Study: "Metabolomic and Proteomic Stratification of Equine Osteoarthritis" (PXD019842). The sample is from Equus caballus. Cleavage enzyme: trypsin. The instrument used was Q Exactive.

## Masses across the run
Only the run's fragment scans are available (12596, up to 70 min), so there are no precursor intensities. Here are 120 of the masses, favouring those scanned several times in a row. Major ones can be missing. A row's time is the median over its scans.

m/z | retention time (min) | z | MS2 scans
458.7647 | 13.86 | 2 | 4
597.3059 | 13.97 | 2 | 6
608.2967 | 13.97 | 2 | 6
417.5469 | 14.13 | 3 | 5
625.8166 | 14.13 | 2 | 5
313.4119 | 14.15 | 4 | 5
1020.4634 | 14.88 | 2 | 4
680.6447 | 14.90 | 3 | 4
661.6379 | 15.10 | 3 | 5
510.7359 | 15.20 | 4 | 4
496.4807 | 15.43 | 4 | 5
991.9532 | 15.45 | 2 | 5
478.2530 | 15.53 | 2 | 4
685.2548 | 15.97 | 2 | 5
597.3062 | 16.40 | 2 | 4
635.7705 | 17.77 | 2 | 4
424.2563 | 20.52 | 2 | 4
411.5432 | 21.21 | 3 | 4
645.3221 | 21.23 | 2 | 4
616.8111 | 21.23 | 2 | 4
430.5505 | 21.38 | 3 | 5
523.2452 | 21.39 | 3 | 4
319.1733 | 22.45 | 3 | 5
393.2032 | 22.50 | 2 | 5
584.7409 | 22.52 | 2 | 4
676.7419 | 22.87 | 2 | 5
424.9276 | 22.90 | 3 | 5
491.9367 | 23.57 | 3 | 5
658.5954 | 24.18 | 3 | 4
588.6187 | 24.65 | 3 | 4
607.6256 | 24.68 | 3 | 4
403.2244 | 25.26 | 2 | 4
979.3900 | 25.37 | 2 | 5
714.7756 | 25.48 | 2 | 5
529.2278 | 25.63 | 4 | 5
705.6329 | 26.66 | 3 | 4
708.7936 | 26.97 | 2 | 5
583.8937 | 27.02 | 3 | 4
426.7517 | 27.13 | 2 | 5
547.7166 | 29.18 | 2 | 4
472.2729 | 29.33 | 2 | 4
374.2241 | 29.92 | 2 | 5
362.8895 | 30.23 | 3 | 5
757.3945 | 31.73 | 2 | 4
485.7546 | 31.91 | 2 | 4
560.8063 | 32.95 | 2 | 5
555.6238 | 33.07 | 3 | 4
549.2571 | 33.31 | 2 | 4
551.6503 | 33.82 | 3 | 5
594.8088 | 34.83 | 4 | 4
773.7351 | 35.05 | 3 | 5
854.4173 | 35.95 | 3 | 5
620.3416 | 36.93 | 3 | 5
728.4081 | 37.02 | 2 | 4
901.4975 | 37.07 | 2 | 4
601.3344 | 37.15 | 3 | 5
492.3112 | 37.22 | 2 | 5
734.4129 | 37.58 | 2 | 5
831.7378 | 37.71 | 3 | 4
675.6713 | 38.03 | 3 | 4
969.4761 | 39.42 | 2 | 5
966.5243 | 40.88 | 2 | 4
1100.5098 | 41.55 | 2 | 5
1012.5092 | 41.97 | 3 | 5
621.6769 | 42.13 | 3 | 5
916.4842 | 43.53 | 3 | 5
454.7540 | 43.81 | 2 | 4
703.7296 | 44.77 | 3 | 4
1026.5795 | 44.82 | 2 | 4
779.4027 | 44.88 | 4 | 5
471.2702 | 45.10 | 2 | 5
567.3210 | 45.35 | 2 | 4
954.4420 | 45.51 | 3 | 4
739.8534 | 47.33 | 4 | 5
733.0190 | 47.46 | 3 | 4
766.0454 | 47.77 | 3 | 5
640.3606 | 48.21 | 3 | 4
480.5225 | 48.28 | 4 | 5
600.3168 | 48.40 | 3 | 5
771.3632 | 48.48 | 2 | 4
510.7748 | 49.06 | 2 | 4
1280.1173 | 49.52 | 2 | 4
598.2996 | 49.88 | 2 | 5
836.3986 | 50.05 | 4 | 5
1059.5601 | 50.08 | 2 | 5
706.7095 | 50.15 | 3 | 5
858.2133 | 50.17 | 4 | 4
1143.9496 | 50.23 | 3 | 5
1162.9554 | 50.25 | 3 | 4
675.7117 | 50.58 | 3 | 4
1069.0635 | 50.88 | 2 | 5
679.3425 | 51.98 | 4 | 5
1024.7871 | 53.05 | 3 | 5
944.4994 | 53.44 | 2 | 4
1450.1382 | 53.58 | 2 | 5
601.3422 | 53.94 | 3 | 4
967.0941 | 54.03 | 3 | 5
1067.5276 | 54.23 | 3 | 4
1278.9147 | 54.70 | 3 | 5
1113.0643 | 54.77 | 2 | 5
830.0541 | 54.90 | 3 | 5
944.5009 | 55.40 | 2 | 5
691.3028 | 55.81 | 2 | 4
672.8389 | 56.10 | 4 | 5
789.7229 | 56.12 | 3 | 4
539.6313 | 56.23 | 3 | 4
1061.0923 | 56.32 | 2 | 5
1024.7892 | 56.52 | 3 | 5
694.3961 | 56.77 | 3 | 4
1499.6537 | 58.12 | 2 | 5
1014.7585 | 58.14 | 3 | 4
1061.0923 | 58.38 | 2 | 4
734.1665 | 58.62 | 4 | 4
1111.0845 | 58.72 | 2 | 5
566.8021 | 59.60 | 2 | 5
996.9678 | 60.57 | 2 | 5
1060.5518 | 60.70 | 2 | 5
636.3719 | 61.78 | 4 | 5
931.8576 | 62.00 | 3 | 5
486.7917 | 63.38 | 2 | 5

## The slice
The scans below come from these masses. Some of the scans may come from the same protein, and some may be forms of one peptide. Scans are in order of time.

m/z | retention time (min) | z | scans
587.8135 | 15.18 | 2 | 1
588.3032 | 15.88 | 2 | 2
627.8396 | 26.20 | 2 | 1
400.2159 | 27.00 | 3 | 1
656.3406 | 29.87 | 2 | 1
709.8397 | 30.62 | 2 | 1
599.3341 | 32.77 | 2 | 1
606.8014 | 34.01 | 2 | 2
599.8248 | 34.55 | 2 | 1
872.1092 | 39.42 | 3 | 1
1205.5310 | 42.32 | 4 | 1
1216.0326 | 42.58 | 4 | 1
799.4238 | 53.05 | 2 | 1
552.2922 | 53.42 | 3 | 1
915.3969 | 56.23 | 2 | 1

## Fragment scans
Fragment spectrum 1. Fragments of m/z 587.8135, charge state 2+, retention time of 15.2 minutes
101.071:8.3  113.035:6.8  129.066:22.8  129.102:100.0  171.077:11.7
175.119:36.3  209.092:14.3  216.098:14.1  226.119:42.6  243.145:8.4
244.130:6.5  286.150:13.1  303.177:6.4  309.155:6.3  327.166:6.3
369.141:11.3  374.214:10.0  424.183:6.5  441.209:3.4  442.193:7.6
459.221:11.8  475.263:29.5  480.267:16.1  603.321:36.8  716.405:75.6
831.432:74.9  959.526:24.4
Assigned peaks:
| m/z | ion |
|---|---|
| 716.405 | y6 |
| 831.432 | y7 |
| 603.321 | y5 |
| 175.119 | y1 |
| 475.263 | y4 |
| 959.526 | y8 |
| 480.267 | y8++ |
| 216.098 | b2 |
| 286.150 | y2-NH3 |
| 459.221 | b4 |
| 374.214 | y3 |
| 243.145 | int(NK) |
| 101.071 | Imm-Q |
| 442.193 | b4-NH3 |
| 244.130 | int(KD) |
| 303.177 | y2 |
| 327.166 | b3-NH3 |
| 441.209 | b4-H2O |
Proposed sequence: TNKDLQTAQR - 0.99

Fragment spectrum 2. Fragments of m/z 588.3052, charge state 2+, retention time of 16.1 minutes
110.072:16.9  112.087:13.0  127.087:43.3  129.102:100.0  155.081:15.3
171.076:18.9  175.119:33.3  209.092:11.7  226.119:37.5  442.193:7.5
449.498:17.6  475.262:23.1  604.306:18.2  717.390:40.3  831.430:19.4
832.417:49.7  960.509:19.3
Compared with scan 1, this peptide measures about 0.98 Da heavier. The peaks in common include that scan's y1 and y4. Moved by the same mass: scan 1's y5 to 604.306, y6 to 717.390, y7 to 832.417, y8 to 960.509.
Assigned peaks:
| m/z | ion |
|---|---|
| 832.417 | y7 |
| 717.390 | y6 |
| 175.119 | y1 |
| 475.262 | y4 |
| 960.509 | y8 |
| 604.306 | y5 |
| 112.087 | Imm-R-NH3 |
| 442.193 | b4-NH3 |
Proposed sequence: TNKDLQ[+0.9840]TAQR - 0.95

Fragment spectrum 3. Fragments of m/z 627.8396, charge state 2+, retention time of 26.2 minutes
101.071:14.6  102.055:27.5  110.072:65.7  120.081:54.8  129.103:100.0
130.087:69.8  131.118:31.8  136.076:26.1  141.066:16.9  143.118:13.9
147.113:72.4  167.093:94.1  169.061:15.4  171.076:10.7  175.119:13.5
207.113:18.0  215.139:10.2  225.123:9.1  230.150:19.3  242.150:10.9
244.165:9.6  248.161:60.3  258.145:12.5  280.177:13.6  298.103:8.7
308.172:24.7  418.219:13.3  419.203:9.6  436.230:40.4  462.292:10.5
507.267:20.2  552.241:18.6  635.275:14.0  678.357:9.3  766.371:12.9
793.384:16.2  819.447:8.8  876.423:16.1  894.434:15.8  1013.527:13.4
Assigned peaks:
| m/z | ion |
|---|---|
| 129.103 | y1-H2O |
| 147.113 | y1 |
| 130.087 | y1-NH3 |
| 110.072 | Imm-H |
| 248.161 | y2 |
| 436.230 | b3 |
| 102.055 | Imm-E |
| 308.172 | int(H[+57.0215]L) |
| 507.267 | y8++ |
| 230.150 | y2-H2O |
| 552.241 | int(H[+57.0215]LED) |
| 793.384 | b6 |
| 876.423 | b7-H2O |
| 894.434 | b7 |
| 101.071 | Imm-Q |
| 280.177 | int(H[+57.0215]L-CO) |
| 1013.527 | y8 |
| 418.219 | b3-H2O |
| 242.150 | b2 |
| 462.292 | y4 |
| 215.139 | int(TL) |
| 419.203 | b3-NH3 |
| 678.357 | b5 |
| 225.123 | b2-NH3 |
| 819.447 | y7 |
Proposed sequence: LQH[+57.0215]LEDTLTK - 0.90

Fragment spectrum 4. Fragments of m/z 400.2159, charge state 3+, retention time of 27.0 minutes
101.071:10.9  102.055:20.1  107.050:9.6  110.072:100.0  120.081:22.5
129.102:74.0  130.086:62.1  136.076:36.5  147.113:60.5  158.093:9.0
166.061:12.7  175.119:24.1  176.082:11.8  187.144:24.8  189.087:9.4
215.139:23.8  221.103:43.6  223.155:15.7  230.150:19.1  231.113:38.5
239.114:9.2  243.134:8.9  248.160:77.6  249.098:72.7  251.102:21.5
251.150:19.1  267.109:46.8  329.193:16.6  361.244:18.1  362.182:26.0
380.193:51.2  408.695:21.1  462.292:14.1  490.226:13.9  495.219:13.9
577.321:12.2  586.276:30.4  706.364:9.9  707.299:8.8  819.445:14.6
Compared with scan 3, this peptide measures about 56.04 Da lighter. The peaks in common include scan 3's y1, y2, y4 and y7. Moved by the same mass: that scan's b3 to 380.193.
Assigned peaks:
| m/z | ion |
|---|---|
| 110.072 | Imm-H |
| 248.160 | y2 |
| 129.102 | y1-H2O |
| 130.086 | y1-NH3 |
| 147.113 | y1 |
| 380.193 | b3 |
| 267.109 | int(Q[+0.9840]H) |
| 362.182 | b3-H2O |
| 215.139 | a2 |
| 102.055 | Imm-E |
| 251.150 | int(HL) |
| 230.150 | y2-H2O |
| 361.244 | y3 |
| 223.155 | int(HL-CO) |
| 819.445 | y7 |
| 462.292 | y4 |
| 495.219 | int(HLED) |
| 577.321 | y5 |
| 706.364 | y6 |
| 239.114 | int(Q[+0.9840]H-CO) |
| 243.134 | b2 |
Proposed sequence: LQ[+0.9840]HLEDTLTK - 0.98

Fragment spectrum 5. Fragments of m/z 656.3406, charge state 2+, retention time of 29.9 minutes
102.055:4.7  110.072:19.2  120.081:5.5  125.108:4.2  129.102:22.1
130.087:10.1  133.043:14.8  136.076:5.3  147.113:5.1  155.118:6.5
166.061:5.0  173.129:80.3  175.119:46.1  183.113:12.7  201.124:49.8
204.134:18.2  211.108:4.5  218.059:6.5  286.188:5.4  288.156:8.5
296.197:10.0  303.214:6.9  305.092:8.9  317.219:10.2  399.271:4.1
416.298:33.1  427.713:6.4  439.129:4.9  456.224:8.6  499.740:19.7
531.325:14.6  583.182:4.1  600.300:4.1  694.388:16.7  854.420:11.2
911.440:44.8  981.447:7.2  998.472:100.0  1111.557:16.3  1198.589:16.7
Assigned peaks:
| m/z | ion |
|---|---|
| 998.472 | y8 |
| 173.129 | a2 |
| 201.124 | b2 |
| 175.119 | y1 |
| 911.440 | y7 |
| 416.298 | y3 |
| 499.740 | y8++ |
| 1198.589 | y10 |
| 694.388 | y5 |
| 1111.557 | y9 |
| 133.043 | Imm-C(cam) |
| 531.325 | y4 |
| 183.113 | b2-H2O |
| 854.420 | y6 |
| 296.197 | b3-H2O |
| 305.092 | int(SGC[+57.0215]) |
| 456.224 | y7++ |
| 288.156 | int(SIS) |
| 981.447 | y8-NH3 |
| 303.214 | y2 |
| 218.059 | int(GC[+57.0215]) |
| 427.713 | y6++ |
| 286.188 | y2-NH3 |
| 136.076 | Imm-Y |
| 439.129 | int(C[+57.0215]YD) |
| 399.271 | y3-NH3 |
Proposed sequence: LSISGC[+57.0215]YDLKR - 0.99

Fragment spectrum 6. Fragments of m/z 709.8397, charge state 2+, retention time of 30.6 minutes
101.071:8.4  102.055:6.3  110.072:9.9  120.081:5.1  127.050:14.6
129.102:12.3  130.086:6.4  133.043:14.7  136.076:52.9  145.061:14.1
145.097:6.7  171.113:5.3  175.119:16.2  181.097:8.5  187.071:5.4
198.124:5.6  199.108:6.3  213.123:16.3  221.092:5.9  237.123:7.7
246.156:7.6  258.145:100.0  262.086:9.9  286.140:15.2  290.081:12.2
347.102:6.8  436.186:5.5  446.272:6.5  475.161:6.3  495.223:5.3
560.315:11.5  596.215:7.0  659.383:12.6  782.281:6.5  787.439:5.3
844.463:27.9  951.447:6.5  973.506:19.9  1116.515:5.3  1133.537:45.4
Assigned peaks:
| m/z | ion |
|---|---|
| 258.145 | a2 |
| 1133.537 | y10 |
| 844.463 | y8 |
| 973.506 | y9 |
| 175.119 | y1 |
| 286.140 | b2 |
| 133.043 | Imm-C(cam) |
| 145.061 | a1 |
| 659.383 | y6 |
| 290.081 | int(C[+57.0215]E) |
| 560.315 | y5 |
| 262.086 | int(C[+57.0215]E-CO) |
| 101.071 | Imm-Q |
| 246.156 | y2 |
| 347.102 | int(C[+57.0215]EG) |
| 446.272 | y4 |
| 102.055 | Imm-E |
| 475.161 | int(C[+57.0215]EGQ) |
| 187.071 | int(EG) |
| 787.439 | y7 |
| 1116.515 | y10-NH3 |
Proposed sequence: [+57.0215]-DIC[+57.0215]EGQVNSLAR - 0.55; D[+57.0215]IC[+57.0215]EGQVNSLAR - 0.15
Same sequence; the site is what is uncertain.

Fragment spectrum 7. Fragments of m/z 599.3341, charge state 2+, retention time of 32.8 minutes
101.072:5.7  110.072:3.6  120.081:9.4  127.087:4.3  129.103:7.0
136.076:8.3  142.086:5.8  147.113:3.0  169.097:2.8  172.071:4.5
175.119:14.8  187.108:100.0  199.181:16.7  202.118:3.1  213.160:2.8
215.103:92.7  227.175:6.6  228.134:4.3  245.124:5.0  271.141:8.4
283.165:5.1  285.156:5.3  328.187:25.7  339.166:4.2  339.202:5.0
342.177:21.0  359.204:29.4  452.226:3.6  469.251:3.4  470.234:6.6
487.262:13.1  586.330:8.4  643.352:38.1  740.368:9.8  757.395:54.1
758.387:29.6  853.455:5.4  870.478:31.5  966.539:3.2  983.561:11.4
Assigned peaks:
| m/z | ion |
|---|---|
| 187.108 | a2 |
| 215.103 | b2 |
| 757.395 | y7 |
| 643.352 | y6 |
| 870.478 | y8 |
| 359.204 | y3 |
| 328.187 | b3 |
| 342.177 | y3-NH3 |
| 199.181 | int(LL-CO) |
| 175.119 | y1 |
| 487.262 | y4 |
| 983.561 | y9 |
| 740.368 | y7-NH3 |
| 271.141 | int(NGV) |
| 586.330 | y5 |
| 227.175 | int(LL) |
| 470.234 | y4-NH3 |
| 101.072 | Imm-Q |
| 853.455 | y8-NH3 |
| 285.156 | y5-NH3++ |
| 245.124 | y2-NH3 |
| 172.071 | int(NG) |
| 228.134 | int(LN) |
| 469.251 | y4-H2O |
| 966.539 | y9-NH3 |
| 213.160 | int(VL) |
Proposed sequence: DVLLNGVQPSR - 0.99

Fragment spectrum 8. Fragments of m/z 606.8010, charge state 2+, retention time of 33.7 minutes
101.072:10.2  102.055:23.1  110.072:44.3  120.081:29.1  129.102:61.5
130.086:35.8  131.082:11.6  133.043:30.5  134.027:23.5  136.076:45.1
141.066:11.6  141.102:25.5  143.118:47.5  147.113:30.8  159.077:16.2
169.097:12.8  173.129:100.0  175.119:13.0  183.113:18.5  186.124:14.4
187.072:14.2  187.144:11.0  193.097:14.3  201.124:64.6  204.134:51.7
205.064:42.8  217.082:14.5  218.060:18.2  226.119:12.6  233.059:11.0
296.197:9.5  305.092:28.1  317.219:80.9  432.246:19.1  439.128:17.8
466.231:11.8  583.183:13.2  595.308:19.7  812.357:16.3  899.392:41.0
Assigned peaks:
| m/z | ion |
|---|---|
| 173.129 | a2 |
| 317.219 | y2 |
| 201.124 | b2 |
| 204.134 | y1 |
| 136.076 | Imm-Y |
| 899.392 | y7 |
| 133.043 | Imm-C(cam) |
| 305.092 | int(SGC[+57.0215]) |
| 595.308 | y4 |
| 432.246 | y3 |
| 183.113 | b2-H2O |
| 218.060 | int(GC[+57.0215]) |
| 439.128 | int(C[+57.0215]YD) |
| 812.357 | y6 |
| 186.124 | y1-H2O |
| 296.197 | b3-H2O |
Proposed sequence: LSISGC[+57.0215]YDLK[+57.0215] - 0.35; LSISGC[+57.0215]YD[+57.0215]LK - 0.15
Same sequence; the site is what is uncertain.

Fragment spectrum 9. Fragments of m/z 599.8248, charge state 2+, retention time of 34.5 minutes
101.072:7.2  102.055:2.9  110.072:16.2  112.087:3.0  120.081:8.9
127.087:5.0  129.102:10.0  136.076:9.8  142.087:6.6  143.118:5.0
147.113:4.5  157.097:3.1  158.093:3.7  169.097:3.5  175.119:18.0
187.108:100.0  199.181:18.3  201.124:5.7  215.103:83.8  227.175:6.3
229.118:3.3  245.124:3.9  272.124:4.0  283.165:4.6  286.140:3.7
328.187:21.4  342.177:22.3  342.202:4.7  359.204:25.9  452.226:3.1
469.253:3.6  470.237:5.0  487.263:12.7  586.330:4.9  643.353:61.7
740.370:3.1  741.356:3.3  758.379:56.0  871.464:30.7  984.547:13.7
Compared with scan 7, the neutral mass is about 0.98 Da heavier. Recurring here: that scan's b2, b3, y1, y3, y4, y5 and y6. Shifted by that mass: scan 7's y7 to 758.379, y8 to 871.464, y9 to 984.547.
Assigned peaks:
| m/z | ion |
|---|---|
| 187.108 | a2 |
| 215.103 | b2 |
| 643.353 | y6 |
| 758.379 | y7 |
| 871.464 | y8 |
| 359.204 | y3 |
| 342.177 | y3-NH3 |
| 328.187 | b3 |
| 199.181 | int(LL-CO) |
| 175.119 | y1 |
| 984.547 | y9 |
| 487.263 | y4 |
| 129.102 | int(GV-CO) |
| 101.072 | Imm-Q |
| 227.175 | int(LL) |
| 201.124 | int(LN[+0.9840]-CO) |
| 470.237 | y4-NH3 |
| 586.330 | y5 |
| 342.202 | int(LLN[+0.9840]) |
| 272.124 | int(N[+0.9840]GV) |
| 245.124 | y2-NH3 |
| 286.140 | int(LN[+0.9840]G) |
| 158.093 | y1-NH3 |
| 469.253 | y4-H2O |
| 229.118 | int(LN[+0.9840]) |
| 741.356 | y7-NH3 |
| 740.370 | y7-H2O |
| 157.097 | int(GV) |
| 112.087 | Imm-R-NH3 |
Proposed sequence: DVLLN[+0.9840]GVQPSR - 0.99

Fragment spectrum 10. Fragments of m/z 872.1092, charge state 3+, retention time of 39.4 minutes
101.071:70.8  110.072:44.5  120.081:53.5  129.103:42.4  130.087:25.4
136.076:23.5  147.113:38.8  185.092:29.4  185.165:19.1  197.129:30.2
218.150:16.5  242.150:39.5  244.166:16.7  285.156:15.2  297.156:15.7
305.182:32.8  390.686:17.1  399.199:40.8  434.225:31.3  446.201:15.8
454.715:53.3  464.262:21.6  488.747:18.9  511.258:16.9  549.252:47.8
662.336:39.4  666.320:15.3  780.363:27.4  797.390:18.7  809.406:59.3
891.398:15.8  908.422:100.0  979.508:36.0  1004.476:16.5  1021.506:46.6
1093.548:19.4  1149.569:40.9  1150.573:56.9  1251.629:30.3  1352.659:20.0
Assigned peaks:
| m/z | ion |
|---|---|
| 908.422 | b8 |
| 101.071 | Imm-Q |
| 809.406 | y7 |
| 1150.573 | y11 |
| 120.081 | Imm-F |
| 454.715 | b8++ |
| 549.252 | y5 |
| 1021.506 | b9 |
| 110.072 | Imm-H |
| 129.103 | y1-H2O |
| 1149.569 | b10 |
| 242.150 | int(QL) |
| 662.336 | y6 |
| 147.113 | y1 |
| 979.508 | y9 |
| 305.182 | y3 |
| 434.225 | y4 |
| 1251.629 | y12 |
| 780.363 | b7 |
| 130.087 | y1-NH3 |
| 464.262 | b4 |
| 1352.659 | y13 |
| 1093.548 | y10 |
| 185.165 | a2 |
| 390.686 | b7++ |
| 511.258 | b9++ |
| 1004.476 | b9-NH3 |
| 218.150 | y2 |
| 891.398 | b8-NH3 |
| 446.201 | b8-NH3++ |
| 666.320 | b6 |
| 285.156 | int(NGL) |
Proposed sequence: VLNHSDNQLQLTTGNGLFIDESAK - 0.99

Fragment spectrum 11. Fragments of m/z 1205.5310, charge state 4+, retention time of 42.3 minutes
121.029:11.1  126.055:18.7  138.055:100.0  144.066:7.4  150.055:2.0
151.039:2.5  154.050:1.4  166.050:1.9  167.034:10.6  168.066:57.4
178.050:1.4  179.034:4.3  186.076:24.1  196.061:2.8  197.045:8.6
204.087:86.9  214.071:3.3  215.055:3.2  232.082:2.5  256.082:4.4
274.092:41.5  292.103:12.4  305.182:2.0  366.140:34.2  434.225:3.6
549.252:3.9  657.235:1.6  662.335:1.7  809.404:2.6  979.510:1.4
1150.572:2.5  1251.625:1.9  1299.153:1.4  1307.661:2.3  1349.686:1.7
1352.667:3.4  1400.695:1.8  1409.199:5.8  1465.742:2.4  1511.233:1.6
Assigned peaks:
| m/z | ion |
|---|---|
| 138.055 | oxonium HexNAc fragment |
| 204.087 | oxonium HexNAc |
| 168.066 | oxonium HexNAc-2H2O |
| 274.092 | oxonium NeuAc-H2O |
| 366.140 | oxonium HexHexNAc |
| 186.076 | oxonium HexNAc-H2O |
| 292.103 | oxonium NeuAc |
| 144.066 | oxonium HexNAc fragment |
| 1409.199 | Y1++ |
| 549.252 | y5 |
| 434.225 | y4 |
| 1352.667 | y13 |
| 809.404 | y7 |
| 1150.572 | y11 |
| 1465.742 | y14 |
| 1307.661 | Y0++ |
| 305.182 | y3 |
| 1251.625 | y12 |
| 662.335 | y6 |
| 657.235 | oxonium HexHexNAcNeuAc |
| 979.510 | y9 |
Proposed sequence: VLN[+2204.7724]HSDNQLQLTTGNGLFIDESAK - 0.90

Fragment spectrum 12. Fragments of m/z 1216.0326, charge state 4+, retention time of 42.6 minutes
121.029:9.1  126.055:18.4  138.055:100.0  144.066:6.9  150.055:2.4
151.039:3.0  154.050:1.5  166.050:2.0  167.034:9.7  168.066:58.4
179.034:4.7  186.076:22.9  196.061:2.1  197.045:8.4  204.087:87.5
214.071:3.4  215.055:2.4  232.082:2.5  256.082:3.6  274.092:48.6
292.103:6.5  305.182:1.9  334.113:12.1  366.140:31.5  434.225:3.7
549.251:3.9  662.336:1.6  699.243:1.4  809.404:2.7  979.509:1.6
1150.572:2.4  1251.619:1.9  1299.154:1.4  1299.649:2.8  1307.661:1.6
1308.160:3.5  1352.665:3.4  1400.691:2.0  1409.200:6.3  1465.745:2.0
Assigned peaks:
| m/z | ion |
|---|---|
| 138.055 | oxonium HexNAc fragment |
| 204.087 | oxonium HexNAc |
| 168.066 | oxonium HexNAc-2H2O |
| 274.092 | oxonium NeuAc-H2O |
| 366.140 | oxonium HexHexNAc |
| 186.076 | oxonium HexNAc-H2O |
| 144.066 | oxonium HexNAc fragment |
| 292.103 | oxonium NeuAc |
| 1409.200 | Y1++ |
| 549.251 | y5 |
| 434.225 | y4 |
| 1308.160 | Y0++ iso1 |
| 1352.665 | y13 |
| 809.404 | y7 |
| 1150.572 | y11 |
| 1465.745 | y14 |
| 1251.619 | y12 |
| 305.182 | y3 |
| 1307.661 | Y0++ |
| 979.509 | y9 |
| 662.336 | y6 |
Proposed sequence: VLN[+2245.7990]HSDNQLQLTTGNGLFIDESAK selected as M+1 - 0.90

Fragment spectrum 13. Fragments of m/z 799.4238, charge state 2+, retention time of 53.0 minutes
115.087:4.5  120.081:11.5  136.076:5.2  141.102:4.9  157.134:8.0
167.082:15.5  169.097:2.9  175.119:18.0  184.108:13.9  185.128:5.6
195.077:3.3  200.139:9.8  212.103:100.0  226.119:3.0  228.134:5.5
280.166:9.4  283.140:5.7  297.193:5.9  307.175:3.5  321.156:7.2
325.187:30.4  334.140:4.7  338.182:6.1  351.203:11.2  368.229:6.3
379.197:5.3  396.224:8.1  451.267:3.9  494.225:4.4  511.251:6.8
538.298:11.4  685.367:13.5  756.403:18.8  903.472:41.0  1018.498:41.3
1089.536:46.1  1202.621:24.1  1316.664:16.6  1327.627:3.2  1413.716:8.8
Assigned peaks:
| m/z | ion |
|---|---|
| 212.103 | int(PN) |
| 1089.536 | y9 |
| 1018.498 | y8 |
| 903.472 | y7 |
| 325.187 | int(PNL) |
| 1202.621 | y10 |
| 756.403 | y6 |
| 175.119 | y1 |
| 1316.664 | y11 |
| 184.108 | int(PN-CO) |
| 685.367 | y5 |
| 120.081 | Imm-F |
| 538.298 | y4 |
| 200.139 | int(NL-CO) |
| 1413.716 | y12 |
| 396.224 | b4 |
| 157.134 | a2 |
| 321.156 | y2-NH3 |
| 511.251 | int(FSLY) |
| 368.229 | a4 |
| 338.182 | y2 |
| 283.140 | int(APN) |
| 185.128 | b2 |
| 228.134 | int(NL) |
| 379.197 | b4-NH3 |
| 136.076 | Imm-Y |
| 141.102 | int(AP-CO) |
| 334.140 | int(ADF) |
| 451.267 | y3 |
| 169.097 | int(AP) |
Proposed sequence: IAPNLADFAFSLYR - 0.99

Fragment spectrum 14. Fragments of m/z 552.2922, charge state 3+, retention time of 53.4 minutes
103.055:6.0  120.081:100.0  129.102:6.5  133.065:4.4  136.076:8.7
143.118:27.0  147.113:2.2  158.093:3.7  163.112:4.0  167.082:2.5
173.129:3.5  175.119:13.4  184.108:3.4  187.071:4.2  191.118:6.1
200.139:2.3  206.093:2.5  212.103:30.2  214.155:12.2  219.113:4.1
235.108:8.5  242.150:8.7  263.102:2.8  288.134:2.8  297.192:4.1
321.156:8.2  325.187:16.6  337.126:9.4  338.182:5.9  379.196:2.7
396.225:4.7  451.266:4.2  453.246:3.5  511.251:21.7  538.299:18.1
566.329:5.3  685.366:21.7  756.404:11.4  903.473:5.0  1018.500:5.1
Relative to scan 13, this peptide measures about 57.02 Da heavier. The peaks in common include that scan's y1, y2, y3, y4, y5, y6, y7 and y8. Moved by the same mass: that scan's b2 to 242.150, b4 to 453.246.
Assigned peaks:
| m/z | ion |
|---|---|
| 120.081 | Imm-F |
| 212.103 | int(PN) |
| 143.118 | a1 |
| 511.251 | int(PNLAD) |
| 685.366 | y5 |
| 538.299 | y4 |
| 325.187 | int(PNL) |
| 175.119 | y1 |
| 214.155 | a2 |
| 756.404 | y6 |
| 136.076 | Imm-Y |
| 242.150 | b2 |
| 235.108 | int(FS) |
| 321.156 | y2-NH3 |
| 191.118 | int(FA-CO) |
| 338.182 | y2 |
| 566.329 | b5 |
| 1018.500 | y8 |
| 903.473 | y7 |
| 396.225 | int(APNL) |
| 187.071 | int(AD) |
| 451.266 | y3 |
| 219.113 | int(FA) |
| 158.093 | y1-NH3 |
| 453.246 | b4 |
| 184.108 | int(PN-CO) |
| 263.102 | int(DF) |
Proposed sequence: [+57.0215]-IAPNLADFAFSLYR - 0.70

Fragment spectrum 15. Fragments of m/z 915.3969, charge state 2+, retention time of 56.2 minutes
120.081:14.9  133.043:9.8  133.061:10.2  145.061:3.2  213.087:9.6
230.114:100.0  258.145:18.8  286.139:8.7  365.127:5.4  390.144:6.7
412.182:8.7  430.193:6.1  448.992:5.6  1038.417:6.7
Assigned peaks:
| m/z | ion |
|---|---|
| 230.114 | y2 |
| 258.145 | a2 |
| 120.081 | Imm-F |
| 133.061 | y1 |
| 133.043 | Imm-C(cam) |
| 213.087 | y2-NH3 |
| 286.139 | b2 |
| 412.182 | b4-H2O |
| 1038.417 | b9 |
| 390.144 | y3 |
| 430.193 | b4 |
| 365.127 | int(FGC[+57.0215]) |
| 145.061 | a1 |
Proposed sequence: [+57.0215]-DLGSFSENMVVFGC[+57.0215]PN - 0.35

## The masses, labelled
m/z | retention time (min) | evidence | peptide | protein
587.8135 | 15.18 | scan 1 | TNKDLQTAQR | Complement C3 (A0A9L0RG95)
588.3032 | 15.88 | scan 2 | TNKDLQ[+0.9840]TAQR | Complement C3 (A0A9L0RG95)
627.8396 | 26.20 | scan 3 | LQH[+57.0215]LEDTLTK | SERPINA1
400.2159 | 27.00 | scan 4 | LQ[+0.9840]HLEDTLTK | SERPINA1
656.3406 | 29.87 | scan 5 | LSISGC[+57.0215]YDLKR | SERPINA1
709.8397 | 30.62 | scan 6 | [+57.0215]-DIC[+57.0215]EGQVNSLAR (uncertain) | Complement C3 (A0A9L0RG95), if the peptide is right
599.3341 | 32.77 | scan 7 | DVLLNGVQPSR | Complement C3 (A0A9L0RG95)
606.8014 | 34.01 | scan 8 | LSISGC[+57.0215]YDLK[+57.0215] (only a guess) | SERPINA1, if the peptide is right
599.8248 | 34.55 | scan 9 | DVLLN[+0.9840]GVQPSR | Complement C3 (A0A9L0RG95)
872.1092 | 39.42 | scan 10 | VLNHSDNQLQLTTGNGLFIDESAK | a variant or close relative of SERPINA1
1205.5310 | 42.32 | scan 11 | VLN[+2204.7724]HSDNQLQLTTGNGLFIDESAK | a variant or close relative of SERPINA1
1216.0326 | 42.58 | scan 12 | VLN[+2245.7990]HSDNQLQLTTGNGLFIDESAK selected as M+1 | a variant or close relative of SERPINA1
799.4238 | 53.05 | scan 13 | IAPNLADFAFSLYR | SERPINA1
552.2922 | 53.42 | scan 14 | [+57.0215]-IAPNLADFAFSLYR (uncertain) | SERPINA1, if the peptide is right
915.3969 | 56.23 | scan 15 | [+57.0215]-DLGSFSENMVVFGC[+57.0215]PN (only a guess) | Complement C3 (A0A9L0RG95), if the peptide is right

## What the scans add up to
- Scans 1, 2, 7 and 9: 2 peptides of Complement C3 (C3, A0A9L0RG95). These scans cover residues 378-388 and 720-729 of its 1736 residues. Scans 6 and 15 may belong here too.
- Scans 3, 4, 5, 10, 11, 12 and 13: 4 peptides of Serpin family A member 1 (SERPINA1, F7CYP1) or of its close relatives. Scans 8 and 14 may belong here too.